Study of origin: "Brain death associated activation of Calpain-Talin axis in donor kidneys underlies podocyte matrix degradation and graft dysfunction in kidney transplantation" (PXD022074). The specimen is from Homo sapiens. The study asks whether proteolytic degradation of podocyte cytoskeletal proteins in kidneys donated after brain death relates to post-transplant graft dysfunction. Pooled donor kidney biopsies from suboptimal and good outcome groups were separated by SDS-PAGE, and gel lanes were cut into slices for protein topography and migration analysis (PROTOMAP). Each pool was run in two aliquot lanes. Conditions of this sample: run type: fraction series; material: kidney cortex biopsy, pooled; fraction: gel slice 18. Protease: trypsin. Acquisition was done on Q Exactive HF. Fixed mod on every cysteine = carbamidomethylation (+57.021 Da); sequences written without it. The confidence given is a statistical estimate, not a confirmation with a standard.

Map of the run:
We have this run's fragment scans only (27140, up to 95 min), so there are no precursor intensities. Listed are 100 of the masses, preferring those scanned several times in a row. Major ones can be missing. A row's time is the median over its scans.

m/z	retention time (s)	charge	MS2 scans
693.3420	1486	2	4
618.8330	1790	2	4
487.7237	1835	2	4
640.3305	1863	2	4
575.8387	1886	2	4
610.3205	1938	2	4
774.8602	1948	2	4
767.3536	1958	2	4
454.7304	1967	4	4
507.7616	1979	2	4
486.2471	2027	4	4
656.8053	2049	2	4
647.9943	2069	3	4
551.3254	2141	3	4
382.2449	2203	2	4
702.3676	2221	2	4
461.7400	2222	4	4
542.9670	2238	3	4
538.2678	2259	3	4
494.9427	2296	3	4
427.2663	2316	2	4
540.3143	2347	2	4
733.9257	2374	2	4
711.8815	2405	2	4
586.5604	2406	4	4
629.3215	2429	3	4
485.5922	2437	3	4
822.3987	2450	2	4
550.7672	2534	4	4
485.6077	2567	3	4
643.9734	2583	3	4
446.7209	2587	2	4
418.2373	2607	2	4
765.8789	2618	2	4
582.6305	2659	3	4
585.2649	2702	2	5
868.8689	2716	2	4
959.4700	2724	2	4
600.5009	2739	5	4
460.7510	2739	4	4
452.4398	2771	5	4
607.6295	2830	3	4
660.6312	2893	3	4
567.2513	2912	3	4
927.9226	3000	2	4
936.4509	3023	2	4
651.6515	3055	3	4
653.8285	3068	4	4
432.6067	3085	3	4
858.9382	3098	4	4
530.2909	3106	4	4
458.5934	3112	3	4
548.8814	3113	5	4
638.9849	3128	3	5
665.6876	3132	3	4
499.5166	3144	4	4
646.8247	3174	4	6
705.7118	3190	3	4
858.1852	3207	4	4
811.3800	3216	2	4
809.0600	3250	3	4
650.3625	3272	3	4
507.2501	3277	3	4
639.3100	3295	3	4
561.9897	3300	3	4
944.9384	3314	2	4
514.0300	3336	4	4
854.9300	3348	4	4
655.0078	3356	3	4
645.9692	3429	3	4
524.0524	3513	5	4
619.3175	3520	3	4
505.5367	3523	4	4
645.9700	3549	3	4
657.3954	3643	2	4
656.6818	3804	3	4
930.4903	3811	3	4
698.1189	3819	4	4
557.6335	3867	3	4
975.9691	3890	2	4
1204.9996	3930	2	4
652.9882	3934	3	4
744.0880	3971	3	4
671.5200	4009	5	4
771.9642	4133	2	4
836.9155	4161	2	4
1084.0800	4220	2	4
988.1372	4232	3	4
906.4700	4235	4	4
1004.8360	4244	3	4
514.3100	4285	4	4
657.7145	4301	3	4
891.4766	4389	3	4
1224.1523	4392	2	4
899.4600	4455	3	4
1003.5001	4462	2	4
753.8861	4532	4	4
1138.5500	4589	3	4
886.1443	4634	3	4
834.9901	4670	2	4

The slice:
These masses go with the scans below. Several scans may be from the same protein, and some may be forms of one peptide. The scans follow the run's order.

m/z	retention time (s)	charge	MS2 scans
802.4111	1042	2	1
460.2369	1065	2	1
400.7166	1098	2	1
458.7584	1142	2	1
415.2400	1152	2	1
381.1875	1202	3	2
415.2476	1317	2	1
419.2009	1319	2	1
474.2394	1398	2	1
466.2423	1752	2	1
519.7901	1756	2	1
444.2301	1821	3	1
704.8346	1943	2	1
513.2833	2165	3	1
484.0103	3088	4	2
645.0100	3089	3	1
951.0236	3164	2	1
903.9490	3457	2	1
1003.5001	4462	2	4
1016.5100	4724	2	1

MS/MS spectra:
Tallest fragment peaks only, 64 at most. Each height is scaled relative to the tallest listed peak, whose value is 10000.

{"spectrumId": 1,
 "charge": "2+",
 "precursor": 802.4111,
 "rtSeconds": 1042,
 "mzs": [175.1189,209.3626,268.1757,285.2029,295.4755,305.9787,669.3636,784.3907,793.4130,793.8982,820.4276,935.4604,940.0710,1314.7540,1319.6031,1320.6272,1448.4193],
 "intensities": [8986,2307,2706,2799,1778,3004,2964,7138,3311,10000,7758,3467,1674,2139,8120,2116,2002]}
Suggested sequence: KRPATDDSSTQNKR, probability 90%
Assignments:
p-NH3 2+: 793.90
y1: 175.12
y12: 1319.60
y7: 820.43
b7: 784.39
y8: 935.46
p-H2O 2+: 793.41
b6: 669.36
b2: 285.20
b2-NH3: 268.18

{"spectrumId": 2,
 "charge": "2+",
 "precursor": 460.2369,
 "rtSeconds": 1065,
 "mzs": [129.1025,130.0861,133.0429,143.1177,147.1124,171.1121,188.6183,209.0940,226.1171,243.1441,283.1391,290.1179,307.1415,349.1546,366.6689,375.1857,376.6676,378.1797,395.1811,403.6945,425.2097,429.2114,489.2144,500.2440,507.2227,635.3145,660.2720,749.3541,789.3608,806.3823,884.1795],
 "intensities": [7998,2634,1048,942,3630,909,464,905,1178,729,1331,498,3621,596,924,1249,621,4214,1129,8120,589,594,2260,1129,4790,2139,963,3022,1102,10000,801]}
Suggested sequence: IGNKEACK, probability 99%
Assignments:
y7: 806.38
y7 2+: 403.69
y1-H2O: 129.10
y4: 507.22
y3: 378.18
y1: 147.11
y2: 307.14
y6: 749.35
y1-NH3: 130.09
y4-H2O: 489.21
y5: 635.31
y6 2+: 375.19
y7-NH3 2+: 395.18
y7-NH3: 789.36
imm(C(cam)): 133.04
a2: 143.12
y6-NH3 2+: 366.67
b2: 171.11
internal NK: 243.14
internal GNKE: 429.21
y2-NH3: 290.12

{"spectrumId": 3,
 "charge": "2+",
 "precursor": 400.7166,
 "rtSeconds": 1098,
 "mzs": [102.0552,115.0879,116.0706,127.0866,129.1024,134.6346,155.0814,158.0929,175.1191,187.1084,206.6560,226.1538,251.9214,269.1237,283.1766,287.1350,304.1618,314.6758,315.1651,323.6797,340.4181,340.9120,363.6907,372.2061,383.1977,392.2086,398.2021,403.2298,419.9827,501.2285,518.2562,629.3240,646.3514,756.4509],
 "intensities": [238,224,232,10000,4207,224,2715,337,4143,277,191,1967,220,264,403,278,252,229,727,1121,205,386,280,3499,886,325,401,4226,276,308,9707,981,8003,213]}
Suggested sequence: GPKDVER, probability 99%
Assignments:
a2: 127.09
y4: 518.26
y5: 646.35
y3: 403.23
y1: 175.12
y6 2+: 372.21
b2: 155.08
internal PK: 226.15
y5 2+: 323.68
y5-NH3: 629.32
y5-NH3 2+: 315.17
b3: 283.18
b4: 398.20
y1-NH3: 158.09
y4-NH3: 501.23
y6-NH3 2+: 363.69
y2-NH3: 287.14
y2: 304.16
imm(E): 102.06
y5-H2O 2+: 314.68

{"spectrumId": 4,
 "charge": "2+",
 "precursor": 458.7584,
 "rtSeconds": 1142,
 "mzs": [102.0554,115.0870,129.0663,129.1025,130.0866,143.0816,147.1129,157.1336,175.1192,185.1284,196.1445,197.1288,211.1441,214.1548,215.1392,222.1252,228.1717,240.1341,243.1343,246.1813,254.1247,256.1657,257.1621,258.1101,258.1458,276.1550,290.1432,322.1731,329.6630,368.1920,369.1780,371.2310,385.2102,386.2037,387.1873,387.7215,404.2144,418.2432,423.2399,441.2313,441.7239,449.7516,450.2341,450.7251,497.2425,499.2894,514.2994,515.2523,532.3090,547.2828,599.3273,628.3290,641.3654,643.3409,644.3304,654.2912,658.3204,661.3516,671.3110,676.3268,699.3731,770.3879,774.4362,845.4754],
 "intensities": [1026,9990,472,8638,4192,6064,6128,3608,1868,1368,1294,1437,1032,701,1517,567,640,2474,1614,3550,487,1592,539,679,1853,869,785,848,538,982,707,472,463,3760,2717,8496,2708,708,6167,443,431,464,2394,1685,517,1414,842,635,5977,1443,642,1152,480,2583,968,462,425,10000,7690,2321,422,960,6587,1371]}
Suggested sequence: AALEKQEK, probability 99%
Assignments:
y5: 661.35
a2: 115.09
y1-H2O: 129.10
y6 2+: 387.72
y6: 774.44
y7 2+: 423.24
y1: 147.11
b2: 143.08
y4: 532.31
y1-NH3: 130.09
y3-H2O: 386.20
internal AL-CO: 157.13
y3-NH3: 387.19
y3: 404.21
y5-H2O: 643.34
y2-H2O: 258.15
internal LE: 243.13
b3: 256.17
internal LE-CO: 215.14
internal LEKQ: 499.29
y7: 845.48
internal AL: 185.13
imm(E): 102.06
y5-NH3: 644.33
y2: 276.16
y5-H2O 2+: 322.17
y4-H2O: 514.30
internal QE: 258.11
a3: 228.17
internal KQ: 257.16
b6: 641.37
internal LEK: 371.23
p-H2O 2+: 449.75
b4: 385.21

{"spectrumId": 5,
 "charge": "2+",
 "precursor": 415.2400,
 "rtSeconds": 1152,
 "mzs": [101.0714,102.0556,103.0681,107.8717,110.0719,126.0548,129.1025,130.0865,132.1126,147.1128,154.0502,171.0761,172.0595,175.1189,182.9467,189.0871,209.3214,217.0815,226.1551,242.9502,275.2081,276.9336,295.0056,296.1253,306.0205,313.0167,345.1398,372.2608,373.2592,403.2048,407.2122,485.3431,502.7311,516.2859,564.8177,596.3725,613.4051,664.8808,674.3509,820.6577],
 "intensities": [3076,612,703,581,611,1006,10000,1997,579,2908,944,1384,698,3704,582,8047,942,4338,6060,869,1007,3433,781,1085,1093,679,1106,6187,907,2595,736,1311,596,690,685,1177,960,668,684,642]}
Suggested sequence: SEQLPKK, probability 90%
Assignments:
y1-H2O: 129.10
a2: 189.09
y3: 372.26
b2: 217.08
imm(Q): 101.07
y1: 147.11
y1-NH3: 130.09
y4: 485.34
y5-NH3: 596.37
b3: 345.14
y2: 275.21
y5: 613.41
imm(E): 102.06

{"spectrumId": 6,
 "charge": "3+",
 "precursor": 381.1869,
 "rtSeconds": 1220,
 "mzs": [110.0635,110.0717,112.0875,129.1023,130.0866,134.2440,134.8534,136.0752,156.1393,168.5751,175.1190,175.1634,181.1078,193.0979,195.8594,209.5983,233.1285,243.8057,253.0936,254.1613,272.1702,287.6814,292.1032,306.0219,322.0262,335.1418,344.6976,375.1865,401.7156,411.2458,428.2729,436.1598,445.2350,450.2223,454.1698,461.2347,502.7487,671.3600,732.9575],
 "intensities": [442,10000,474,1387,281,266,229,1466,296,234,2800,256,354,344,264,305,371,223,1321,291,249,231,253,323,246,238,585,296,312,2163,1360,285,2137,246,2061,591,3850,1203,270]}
Suggested sequence: HDSNPYPRR, probability 99%
Assignments:
imm(H): 110.07
y8 2+: 502.75
y1: 175.12
y3-NH3: 411.25
y7 2+: 445.24
b4: 454.17
imm(Y): 136.08
y3: 428.27
b2: 253.09
y5-NH3: 671.36
y5 2+: 344.70
imm(R-NH3): 112.09
y6 2+: 401.72
p-H2O 3+: 375.19
internal PR: 254.16
b4-H2O: 436.16

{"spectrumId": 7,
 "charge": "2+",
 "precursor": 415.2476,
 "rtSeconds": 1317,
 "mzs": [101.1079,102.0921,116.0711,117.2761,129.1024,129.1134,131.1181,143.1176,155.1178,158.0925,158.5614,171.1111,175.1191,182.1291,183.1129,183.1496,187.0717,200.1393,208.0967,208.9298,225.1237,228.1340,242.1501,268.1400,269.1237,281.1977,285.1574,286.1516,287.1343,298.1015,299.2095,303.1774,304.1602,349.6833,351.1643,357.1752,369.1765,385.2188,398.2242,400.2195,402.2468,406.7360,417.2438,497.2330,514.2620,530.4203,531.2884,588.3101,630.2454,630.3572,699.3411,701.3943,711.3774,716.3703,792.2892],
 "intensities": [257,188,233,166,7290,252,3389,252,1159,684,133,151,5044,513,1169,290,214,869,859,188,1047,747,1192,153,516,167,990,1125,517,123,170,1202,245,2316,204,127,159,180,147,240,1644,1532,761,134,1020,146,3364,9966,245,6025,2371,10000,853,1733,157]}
Suggested sequence: KAVNLER, probability 99%
Assignments:
y6: 701.39
y5: 630.36
y1: 175.12
y4: 531.29
p-NH3 2+: 406.74
b2-NH3: 183.11
y2-H2O: 286.15
y4-NH3: 514.26
internal AVN: 285.16
b2: 200.14
y3: 417.24
internal NL: 228.13
y1-NH3: 158.09
y2-NH3: 287.13
b2-H2O: 182.13
a1: 101.11
imm(R): 129.11
internal AV-CO: 143.12
y2: 304.16
y3-NH3: 400.22
b3: 299.21
b3-H2O: 281.20
internal AV: 171.11
internal NLE: 357.18

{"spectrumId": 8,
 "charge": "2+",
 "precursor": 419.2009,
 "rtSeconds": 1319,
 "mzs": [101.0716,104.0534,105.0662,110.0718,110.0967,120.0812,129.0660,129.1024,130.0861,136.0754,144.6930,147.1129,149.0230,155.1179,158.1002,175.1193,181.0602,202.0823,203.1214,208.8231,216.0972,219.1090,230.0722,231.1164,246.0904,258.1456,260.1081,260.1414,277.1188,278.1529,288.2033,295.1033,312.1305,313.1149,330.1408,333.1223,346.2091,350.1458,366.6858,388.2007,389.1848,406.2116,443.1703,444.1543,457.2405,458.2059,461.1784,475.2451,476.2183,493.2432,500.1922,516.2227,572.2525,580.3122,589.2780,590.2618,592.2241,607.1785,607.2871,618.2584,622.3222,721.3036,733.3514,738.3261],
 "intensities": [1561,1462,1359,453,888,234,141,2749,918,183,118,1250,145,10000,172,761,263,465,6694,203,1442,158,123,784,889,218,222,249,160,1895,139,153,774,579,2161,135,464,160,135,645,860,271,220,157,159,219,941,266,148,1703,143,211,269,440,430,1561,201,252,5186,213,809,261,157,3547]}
Suggested sequence: VMNSQMK, probability 99%
Assignments:
a2: 203.12
y5: 607.29
y6: 738.33
y1-H2O: 129.10
internal NSQ: 330.14
y2: 278.15
y4: 493.24
imm(Q): 101.07
y5-NH3: 590.26
imm(M): 104.05
internal SQ: 216.10
y1: 147.11
internal MNSQ: 461.18
y1-NH3: 130.09
internal MN: 246.09
y3-NH3: 389.18
b2: 231.12
internal NSQ-H2O: 312.13
y3-H2O: 388.20
internal NS: 202.08
y5-H2O: 589.28
y3: 406.21
y6-NH3: 721.30
y2-H2O: 260.14
internal QM: 260.11
y4-NH3: 476.22
internal MNS: 333.12

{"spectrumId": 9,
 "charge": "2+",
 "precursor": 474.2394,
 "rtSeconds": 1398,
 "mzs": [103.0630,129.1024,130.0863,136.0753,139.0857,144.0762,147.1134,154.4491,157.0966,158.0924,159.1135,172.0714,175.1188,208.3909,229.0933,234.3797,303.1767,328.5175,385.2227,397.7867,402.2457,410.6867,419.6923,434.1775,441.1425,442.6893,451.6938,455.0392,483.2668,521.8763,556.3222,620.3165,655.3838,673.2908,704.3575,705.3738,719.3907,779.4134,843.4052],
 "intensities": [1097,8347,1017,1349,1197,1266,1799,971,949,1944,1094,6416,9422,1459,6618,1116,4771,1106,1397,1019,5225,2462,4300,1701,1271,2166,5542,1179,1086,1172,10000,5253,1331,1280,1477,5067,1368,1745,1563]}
Suggested sequence: NGGVM(ox)AVGAR, probability 99%
Assignments:
y6-CH4SO: 556.32
y1: 175.12
b3: 229.09
b2: 172.07
y6: 620.32
y4: 402.25
y3: 303.18
y1-NH3: 158.09
y4-NH3: 385.22
y7: 719.39
y7-CH4SO: 655.38
a2: 144.08

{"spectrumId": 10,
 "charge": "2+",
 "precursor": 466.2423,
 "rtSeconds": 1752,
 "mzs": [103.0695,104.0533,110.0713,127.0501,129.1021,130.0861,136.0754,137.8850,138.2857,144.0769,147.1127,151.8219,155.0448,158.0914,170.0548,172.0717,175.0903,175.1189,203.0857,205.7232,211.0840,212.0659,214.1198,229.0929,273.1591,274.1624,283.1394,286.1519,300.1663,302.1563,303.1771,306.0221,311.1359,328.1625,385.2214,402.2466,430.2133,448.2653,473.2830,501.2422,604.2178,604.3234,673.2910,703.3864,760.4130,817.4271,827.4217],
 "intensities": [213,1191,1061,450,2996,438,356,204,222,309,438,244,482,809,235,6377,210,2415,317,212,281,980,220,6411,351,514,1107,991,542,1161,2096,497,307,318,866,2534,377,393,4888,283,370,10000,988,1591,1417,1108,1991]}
Against scan 9, the neutral mass is about 15.99 Da lighter. Recurring here: that scan's b2, b3, y1, y3 and y4. Moved by the same mass: scan 9's y6 to 604.32, y7 to 703.39.
Suggested sequence: NGGVMAVGAR, probability 99%
Assignments:
y6: 604.32
b3: 229.09
b2: 172.07
y5: 473.28
y4: 402.25
y1: 175.12
y3: 303.18
y7: 703.39
y8: 760.41
imm(M): 104.05
y9: 817.43
y3-NH3: 286.15
b3-NH3: 212.07
y4-NH3: 385.22
y1-NH3: 158.09
a4: 300.17
b2-NH3: 155.04
b4: 328.16
internal MA: 203.09
a2: 144.08
b4-NH3: 311.14
b3-H2O: 211.08
internal GGV: 214.12
internal MA-CO: 175.09

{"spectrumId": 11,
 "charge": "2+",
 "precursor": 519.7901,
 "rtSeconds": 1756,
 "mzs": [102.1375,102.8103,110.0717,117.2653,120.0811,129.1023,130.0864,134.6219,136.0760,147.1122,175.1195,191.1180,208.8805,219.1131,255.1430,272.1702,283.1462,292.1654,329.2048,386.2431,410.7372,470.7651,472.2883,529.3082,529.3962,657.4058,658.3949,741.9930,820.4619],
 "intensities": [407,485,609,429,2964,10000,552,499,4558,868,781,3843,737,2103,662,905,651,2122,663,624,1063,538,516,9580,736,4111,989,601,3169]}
Suggested sequence: AFYKGTVPR, probability 99%
Assignments:
y5: 529.31
imm(Y): 136.08
y6: 657.41
a2: 191.12
y7: 820.46
imm(F): 120.08
internal YK: 292.17
b2: 219.11
y7 2+: 410.74
y2: 272.17
y1: 175.12
y6 2+: 329.20
y2-NH3: 255.14
y4: 472.29

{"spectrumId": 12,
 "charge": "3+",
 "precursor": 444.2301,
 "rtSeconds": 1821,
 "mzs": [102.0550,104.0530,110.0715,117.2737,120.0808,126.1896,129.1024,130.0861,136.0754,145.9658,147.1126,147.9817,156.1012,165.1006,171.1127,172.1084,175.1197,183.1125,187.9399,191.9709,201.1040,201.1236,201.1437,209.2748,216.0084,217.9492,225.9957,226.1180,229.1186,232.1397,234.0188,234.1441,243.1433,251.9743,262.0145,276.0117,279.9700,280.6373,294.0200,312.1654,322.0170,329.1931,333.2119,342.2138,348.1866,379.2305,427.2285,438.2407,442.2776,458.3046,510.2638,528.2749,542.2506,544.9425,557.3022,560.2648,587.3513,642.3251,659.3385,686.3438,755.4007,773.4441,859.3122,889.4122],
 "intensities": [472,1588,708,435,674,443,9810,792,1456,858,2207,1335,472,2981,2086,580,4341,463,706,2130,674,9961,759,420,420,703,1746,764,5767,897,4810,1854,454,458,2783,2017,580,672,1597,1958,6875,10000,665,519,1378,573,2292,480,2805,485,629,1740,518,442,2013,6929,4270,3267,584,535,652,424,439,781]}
Suggested sequence: VKQASMEDIPGR, probability 99%
Assignments:
y3: 329.19
y1: 175.12
y3 2+: 165.10
y4: 442.28
y5: 557.30
y3-NH3: 312.17
imm(M): 104.05
y2: 232.14
b8: 889.41
y6: 686.34
imm(E): 102.06

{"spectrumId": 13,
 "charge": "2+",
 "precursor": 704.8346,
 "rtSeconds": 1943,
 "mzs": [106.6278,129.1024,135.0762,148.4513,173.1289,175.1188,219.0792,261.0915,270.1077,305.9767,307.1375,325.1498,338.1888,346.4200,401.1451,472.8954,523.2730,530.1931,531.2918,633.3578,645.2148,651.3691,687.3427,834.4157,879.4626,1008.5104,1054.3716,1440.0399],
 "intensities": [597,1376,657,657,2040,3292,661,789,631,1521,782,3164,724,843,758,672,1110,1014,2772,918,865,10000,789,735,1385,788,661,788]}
Suggested sequence: (pyro)-QASMEDIPGRGHK, probability 90%
Assignments:
y6: 651.37
y8: 879.46
y1-H2O: 129.10
b5: 530.19
b6: 645.21
y9: 1008.51
b4: 401.15
b3: 270.11

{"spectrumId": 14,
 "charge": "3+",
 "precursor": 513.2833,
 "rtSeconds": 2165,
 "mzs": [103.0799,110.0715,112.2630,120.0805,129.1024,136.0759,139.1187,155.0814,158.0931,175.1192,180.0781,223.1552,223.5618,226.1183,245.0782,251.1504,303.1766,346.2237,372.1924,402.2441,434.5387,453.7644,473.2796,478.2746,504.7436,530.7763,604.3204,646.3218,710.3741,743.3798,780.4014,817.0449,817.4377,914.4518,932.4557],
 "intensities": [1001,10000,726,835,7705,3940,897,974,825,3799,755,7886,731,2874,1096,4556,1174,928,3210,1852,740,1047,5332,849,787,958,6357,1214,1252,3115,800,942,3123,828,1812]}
Against scan 10, this peptide measures about 606.36 Da heavier. Recurring here: scan 10's y1, y3, y4, y5, y6 and y9.
Suggested sequence: HILNKN(deam)GGVMAVGAR, probability 90%
Assignments:
imm(H): 110.07
a2: 223.16
y6: 604.32
y5: 473.28
b2: 251.15
y1: 175.12
y8-NH3 2+: 372.19
y9: 817.44
y8-NH3: 743.38
y4: 402.24
y10: 932.46
y3: 303.18
y11 2+: 530.78
b3-H2O: 346.22
b4: 478.27
y1-NH3: 158.09

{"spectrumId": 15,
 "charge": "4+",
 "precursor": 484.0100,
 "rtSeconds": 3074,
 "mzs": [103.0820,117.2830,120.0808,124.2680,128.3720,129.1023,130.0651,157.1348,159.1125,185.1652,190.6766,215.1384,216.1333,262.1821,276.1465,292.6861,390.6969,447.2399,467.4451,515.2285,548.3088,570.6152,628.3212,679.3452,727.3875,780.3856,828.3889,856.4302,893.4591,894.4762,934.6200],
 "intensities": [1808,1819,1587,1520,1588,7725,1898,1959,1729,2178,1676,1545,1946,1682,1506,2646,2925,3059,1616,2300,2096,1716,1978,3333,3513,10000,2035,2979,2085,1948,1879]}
Suggested sequence: VIRGWDEALLTMSKGEK, probability 90%
Assignments:
y7: 780.39
y1-H2O: 129.10
b6: 727.39
y6: 679.35
y8 2+: 447.24
b7: 856.43
y7 2+: 390.70
a2: 185.17
y5: 548.31
y8: 893.46
internal SK: 216.13
internal LT: 215.14

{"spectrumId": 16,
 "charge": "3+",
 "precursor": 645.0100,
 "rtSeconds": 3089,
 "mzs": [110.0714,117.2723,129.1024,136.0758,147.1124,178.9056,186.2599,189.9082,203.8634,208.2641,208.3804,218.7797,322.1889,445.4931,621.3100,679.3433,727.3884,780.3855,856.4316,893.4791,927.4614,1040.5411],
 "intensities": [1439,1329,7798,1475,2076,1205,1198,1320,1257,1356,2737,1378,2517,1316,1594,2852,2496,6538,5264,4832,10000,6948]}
Same neutral mass as scan 15, at another charge and at about the same time. The peaks in common include that scan's b6, b7, y6, y7 and y8.
Suggested sequence: VIRGWDEALLTMSKGEK, probability 90%
Assignments:
b8: 927.46
y1-H2O: 129.10
b9: 1040.54
y7: 780.39
b7: 856.43
y8: 893.48
y6: 679.34
b6: 727.39
y1: 147.11

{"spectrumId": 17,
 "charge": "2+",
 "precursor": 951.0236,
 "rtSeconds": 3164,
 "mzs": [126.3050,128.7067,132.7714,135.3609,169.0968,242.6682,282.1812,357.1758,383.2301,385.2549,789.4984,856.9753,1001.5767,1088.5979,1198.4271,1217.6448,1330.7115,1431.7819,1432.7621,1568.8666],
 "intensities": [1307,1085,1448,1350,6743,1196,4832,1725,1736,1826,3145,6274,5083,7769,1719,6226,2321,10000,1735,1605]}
Suggested sequence: STPAITLESPDIKYPLR, probability 99%
Assignments:
y12: 1431.78
y9: 1088.60
internal PA: 169.10
y15 2+: 856.98
y10: 1217.64
y8: 1001.58
internal PAI: 282.18
y6: 789.50
y11: 1330.71
y3: 385.25
internal TPAI: 383.23
b4: 357.18

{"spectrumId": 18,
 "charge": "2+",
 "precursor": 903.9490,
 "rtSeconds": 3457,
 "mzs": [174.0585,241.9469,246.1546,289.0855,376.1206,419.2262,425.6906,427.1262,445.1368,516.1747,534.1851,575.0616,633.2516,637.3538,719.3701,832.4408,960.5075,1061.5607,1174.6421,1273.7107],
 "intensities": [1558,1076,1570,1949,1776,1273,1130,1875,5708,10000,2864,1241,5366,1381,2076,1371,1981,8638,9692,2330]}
Suggested sequence: (ac)-MDSSAVITQISKEEAR, probability 99%
Assignments:
b5-H2O: 516.17
y10: 1174.64
y9: 1061.56
b4-H2O: 445.14
b6: 633.25
b5: 534.19
y11: 1273.71
y6: 719.37
y8: 960.51
b2: 289.09
b3: 376.12
y2: 246.15
b1: 174.06
y11 2+: 637.35
y7: 832.44

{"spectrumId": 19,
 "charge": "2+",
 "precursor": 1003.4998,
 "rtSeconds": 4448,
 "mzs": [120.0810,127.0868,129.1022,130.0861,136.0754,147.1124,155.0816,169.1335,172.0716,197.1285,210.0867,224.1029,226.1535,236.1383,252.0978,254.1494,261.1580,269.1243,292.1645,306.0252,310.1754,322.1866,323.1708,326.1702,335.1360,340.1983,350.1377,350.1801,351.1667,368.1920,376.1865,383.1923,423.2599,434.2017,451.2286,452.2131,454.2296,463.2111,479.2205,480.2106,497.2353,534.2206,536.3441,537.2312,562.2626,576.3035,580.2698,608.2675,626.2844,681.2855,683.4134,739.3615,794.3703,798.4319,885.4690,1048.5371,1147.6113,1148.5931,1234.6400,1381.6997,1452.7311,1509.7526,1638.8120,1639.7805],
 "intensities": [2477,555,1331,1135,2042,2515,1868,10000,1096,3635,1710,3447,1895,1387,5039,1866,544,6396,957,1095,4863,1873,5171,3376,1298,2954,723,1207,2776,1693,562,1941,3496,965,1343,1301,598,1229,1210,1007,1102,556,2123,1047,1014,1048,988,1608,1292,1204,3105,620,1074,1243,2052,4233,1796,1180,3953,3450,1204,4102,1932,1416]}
Suggested sequence: NGPVEGAFSVYSDFLLYK, probability 99%
Assignments:
internal PV-CO: 169.13
b3: 269.12
b3-NH3: 252.10
y2: 310.18
y8: 1048.54
y13: 1509.75
y10: 1234.64
internal PV: 197.13
y3: 423.26
y11: 1381.70
internal PVE: 326.17
y5: 683.41
a4: 340.20
b4-NH3: 351.17
y1: 147.11
imm(F): 120.08
y4: 536.34
y7: 885.47
imm(Y): 136.08
internal GPVE: 383.19
y14: 1638.81
internal GP: 155.08
internal GPV: 254.15
y9: 1147.61
b4: 368.19
b7-NH3: 608.27
y1-H2O: 129.10
y6: 798.43
b5-H2O: 479.22
b4-H2O: 350.18
y12: 1452.73
y1-NH3: 130.09
b5: 497.24
b2: 172.07
b6-NH3: 537.23
b5-NH3: 480.21
y2-H2O: 292.16
internal PVEGA: 454.23
internal DFL: 376.19
internal GP-CO: 127.09
internal FL: 261.16

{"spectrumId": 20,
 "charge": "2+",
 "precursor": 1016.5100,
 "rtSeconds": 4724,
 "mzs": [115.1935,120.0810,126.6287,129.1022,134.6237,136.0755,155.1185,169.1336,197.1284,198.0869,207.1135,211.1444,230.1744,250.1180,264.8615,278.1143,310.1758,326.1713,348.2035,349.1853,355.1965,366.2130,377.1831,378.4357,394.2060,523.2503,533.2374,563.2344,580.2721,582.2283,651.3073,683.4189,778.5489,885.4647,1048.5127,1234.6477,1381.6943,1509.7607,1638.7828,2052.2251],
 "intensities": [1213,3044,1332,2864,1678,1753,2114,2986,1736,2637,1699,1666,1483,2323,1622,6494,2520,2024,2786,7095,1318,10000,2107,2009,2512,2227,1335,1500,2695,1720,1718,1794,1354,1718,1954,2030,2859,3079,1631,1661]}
Against scan 19, the neutral mass is about 26.02 Da heavier. Shared peaks include that scan's y2, y5, y7, y10, y11, y13 and y14. Shifted by that mass: that scan's b2 to 198.09, b4 to 394.21, b5 to 523.25.
Suggested sequence: (+26)-NGPVEGAFSVYSDFLLYK, probability 85%
Assignments:
a4: 366.21
b3-NH3: 278.11
y13: 1509.76
imm(F): 120.08
internal PV-CO: 169.13
y1-H2O: 129.10
y11: 1381.69
b6: 580.27
b2: 198.09
y2: 310.18
b4: 394.21
b5: 523.25
b4-NH3: 377.18
y10: 1234.65
internal PVE: 326.17
y5: 683.42
imm(Y): 136.08
internal PV: 197.13
b7: 651.31
y7: 885.46
y14: 1638.78

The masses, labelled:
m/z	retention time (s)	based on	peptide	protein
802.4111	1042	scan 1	KRPATDDSSTQNKR	CDKN1B
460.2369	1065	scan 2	IGNKEACK	CHMP2B
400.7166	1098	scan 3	GPKDVER	TACO1
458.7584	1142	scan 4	AALEKQEK	CHMP2B
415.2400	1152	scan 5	SEQLPKK	FKBP3
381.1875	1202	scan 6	HDSNPYPRR	COL18A1
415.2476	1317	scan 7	KAVNLER	TACO1
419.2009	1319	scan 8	VMNSQMK	CHMP2B
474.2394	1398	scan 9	NGGVM(ox)AVGAR	TACO1
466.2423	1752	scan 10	NGGVMAVGAR	TACO1
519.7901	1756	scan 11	AFYKGTVPR	SLC25A1
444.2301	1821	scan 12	VKQASMEDIPGR	LXN
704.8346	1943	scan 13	(pyro)-QASMEDIPGRGHK	LXN
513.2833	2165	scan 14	HILNKN(deam)GGVMAVGAR	TACO1
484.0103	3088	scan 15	VIRGWDEALLTMSKGEK	FKBP3
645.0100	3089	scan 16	VIRGWDEALLTMSKGEK	FKBP3
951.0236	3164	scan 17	STPAITLESPDIKYPLR	CYB5R3
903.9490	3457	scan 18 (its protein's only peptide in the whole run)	(ac)-MDSSAVITQISKEEAR	CTDSP1 (rests on one peptide)
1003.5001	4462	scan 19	NGPVEGAFSVYSDFLLYK	CTSB
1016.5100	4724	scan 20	(+26)-NGPVEGAFSVYSDFLLYK	CTSB

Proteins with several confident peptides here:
- Scans 2, 4 and 8: 3 peptides of Charged multivesicular body protein 2b (CHMP2B, Q9UQN3). These scans cover residues 33-40, 52-59 and 91-97 of its 213 residues.
- Scans 3, 7, 9, 10 and 14: 4 peptides of Translational activator of cytochrome c oxidase 1 (TACO1, Q9BSH4). These scans cover residues 71-77, 166-180 and 199-205 of its 297 residues.
- Scans 5, 15 and 16: 2 peptides of Peptidyl-prolyl cis-trans isomerase FKBP3 (FKBP3, Q00688). These scans cover residues 17-23 and 171-187 of its 224 residues.
- Scans 12 and 13: 2 peptides of Latexin (LXN, Q9BS40). These scans cover residues 37-51 of its 222 residues.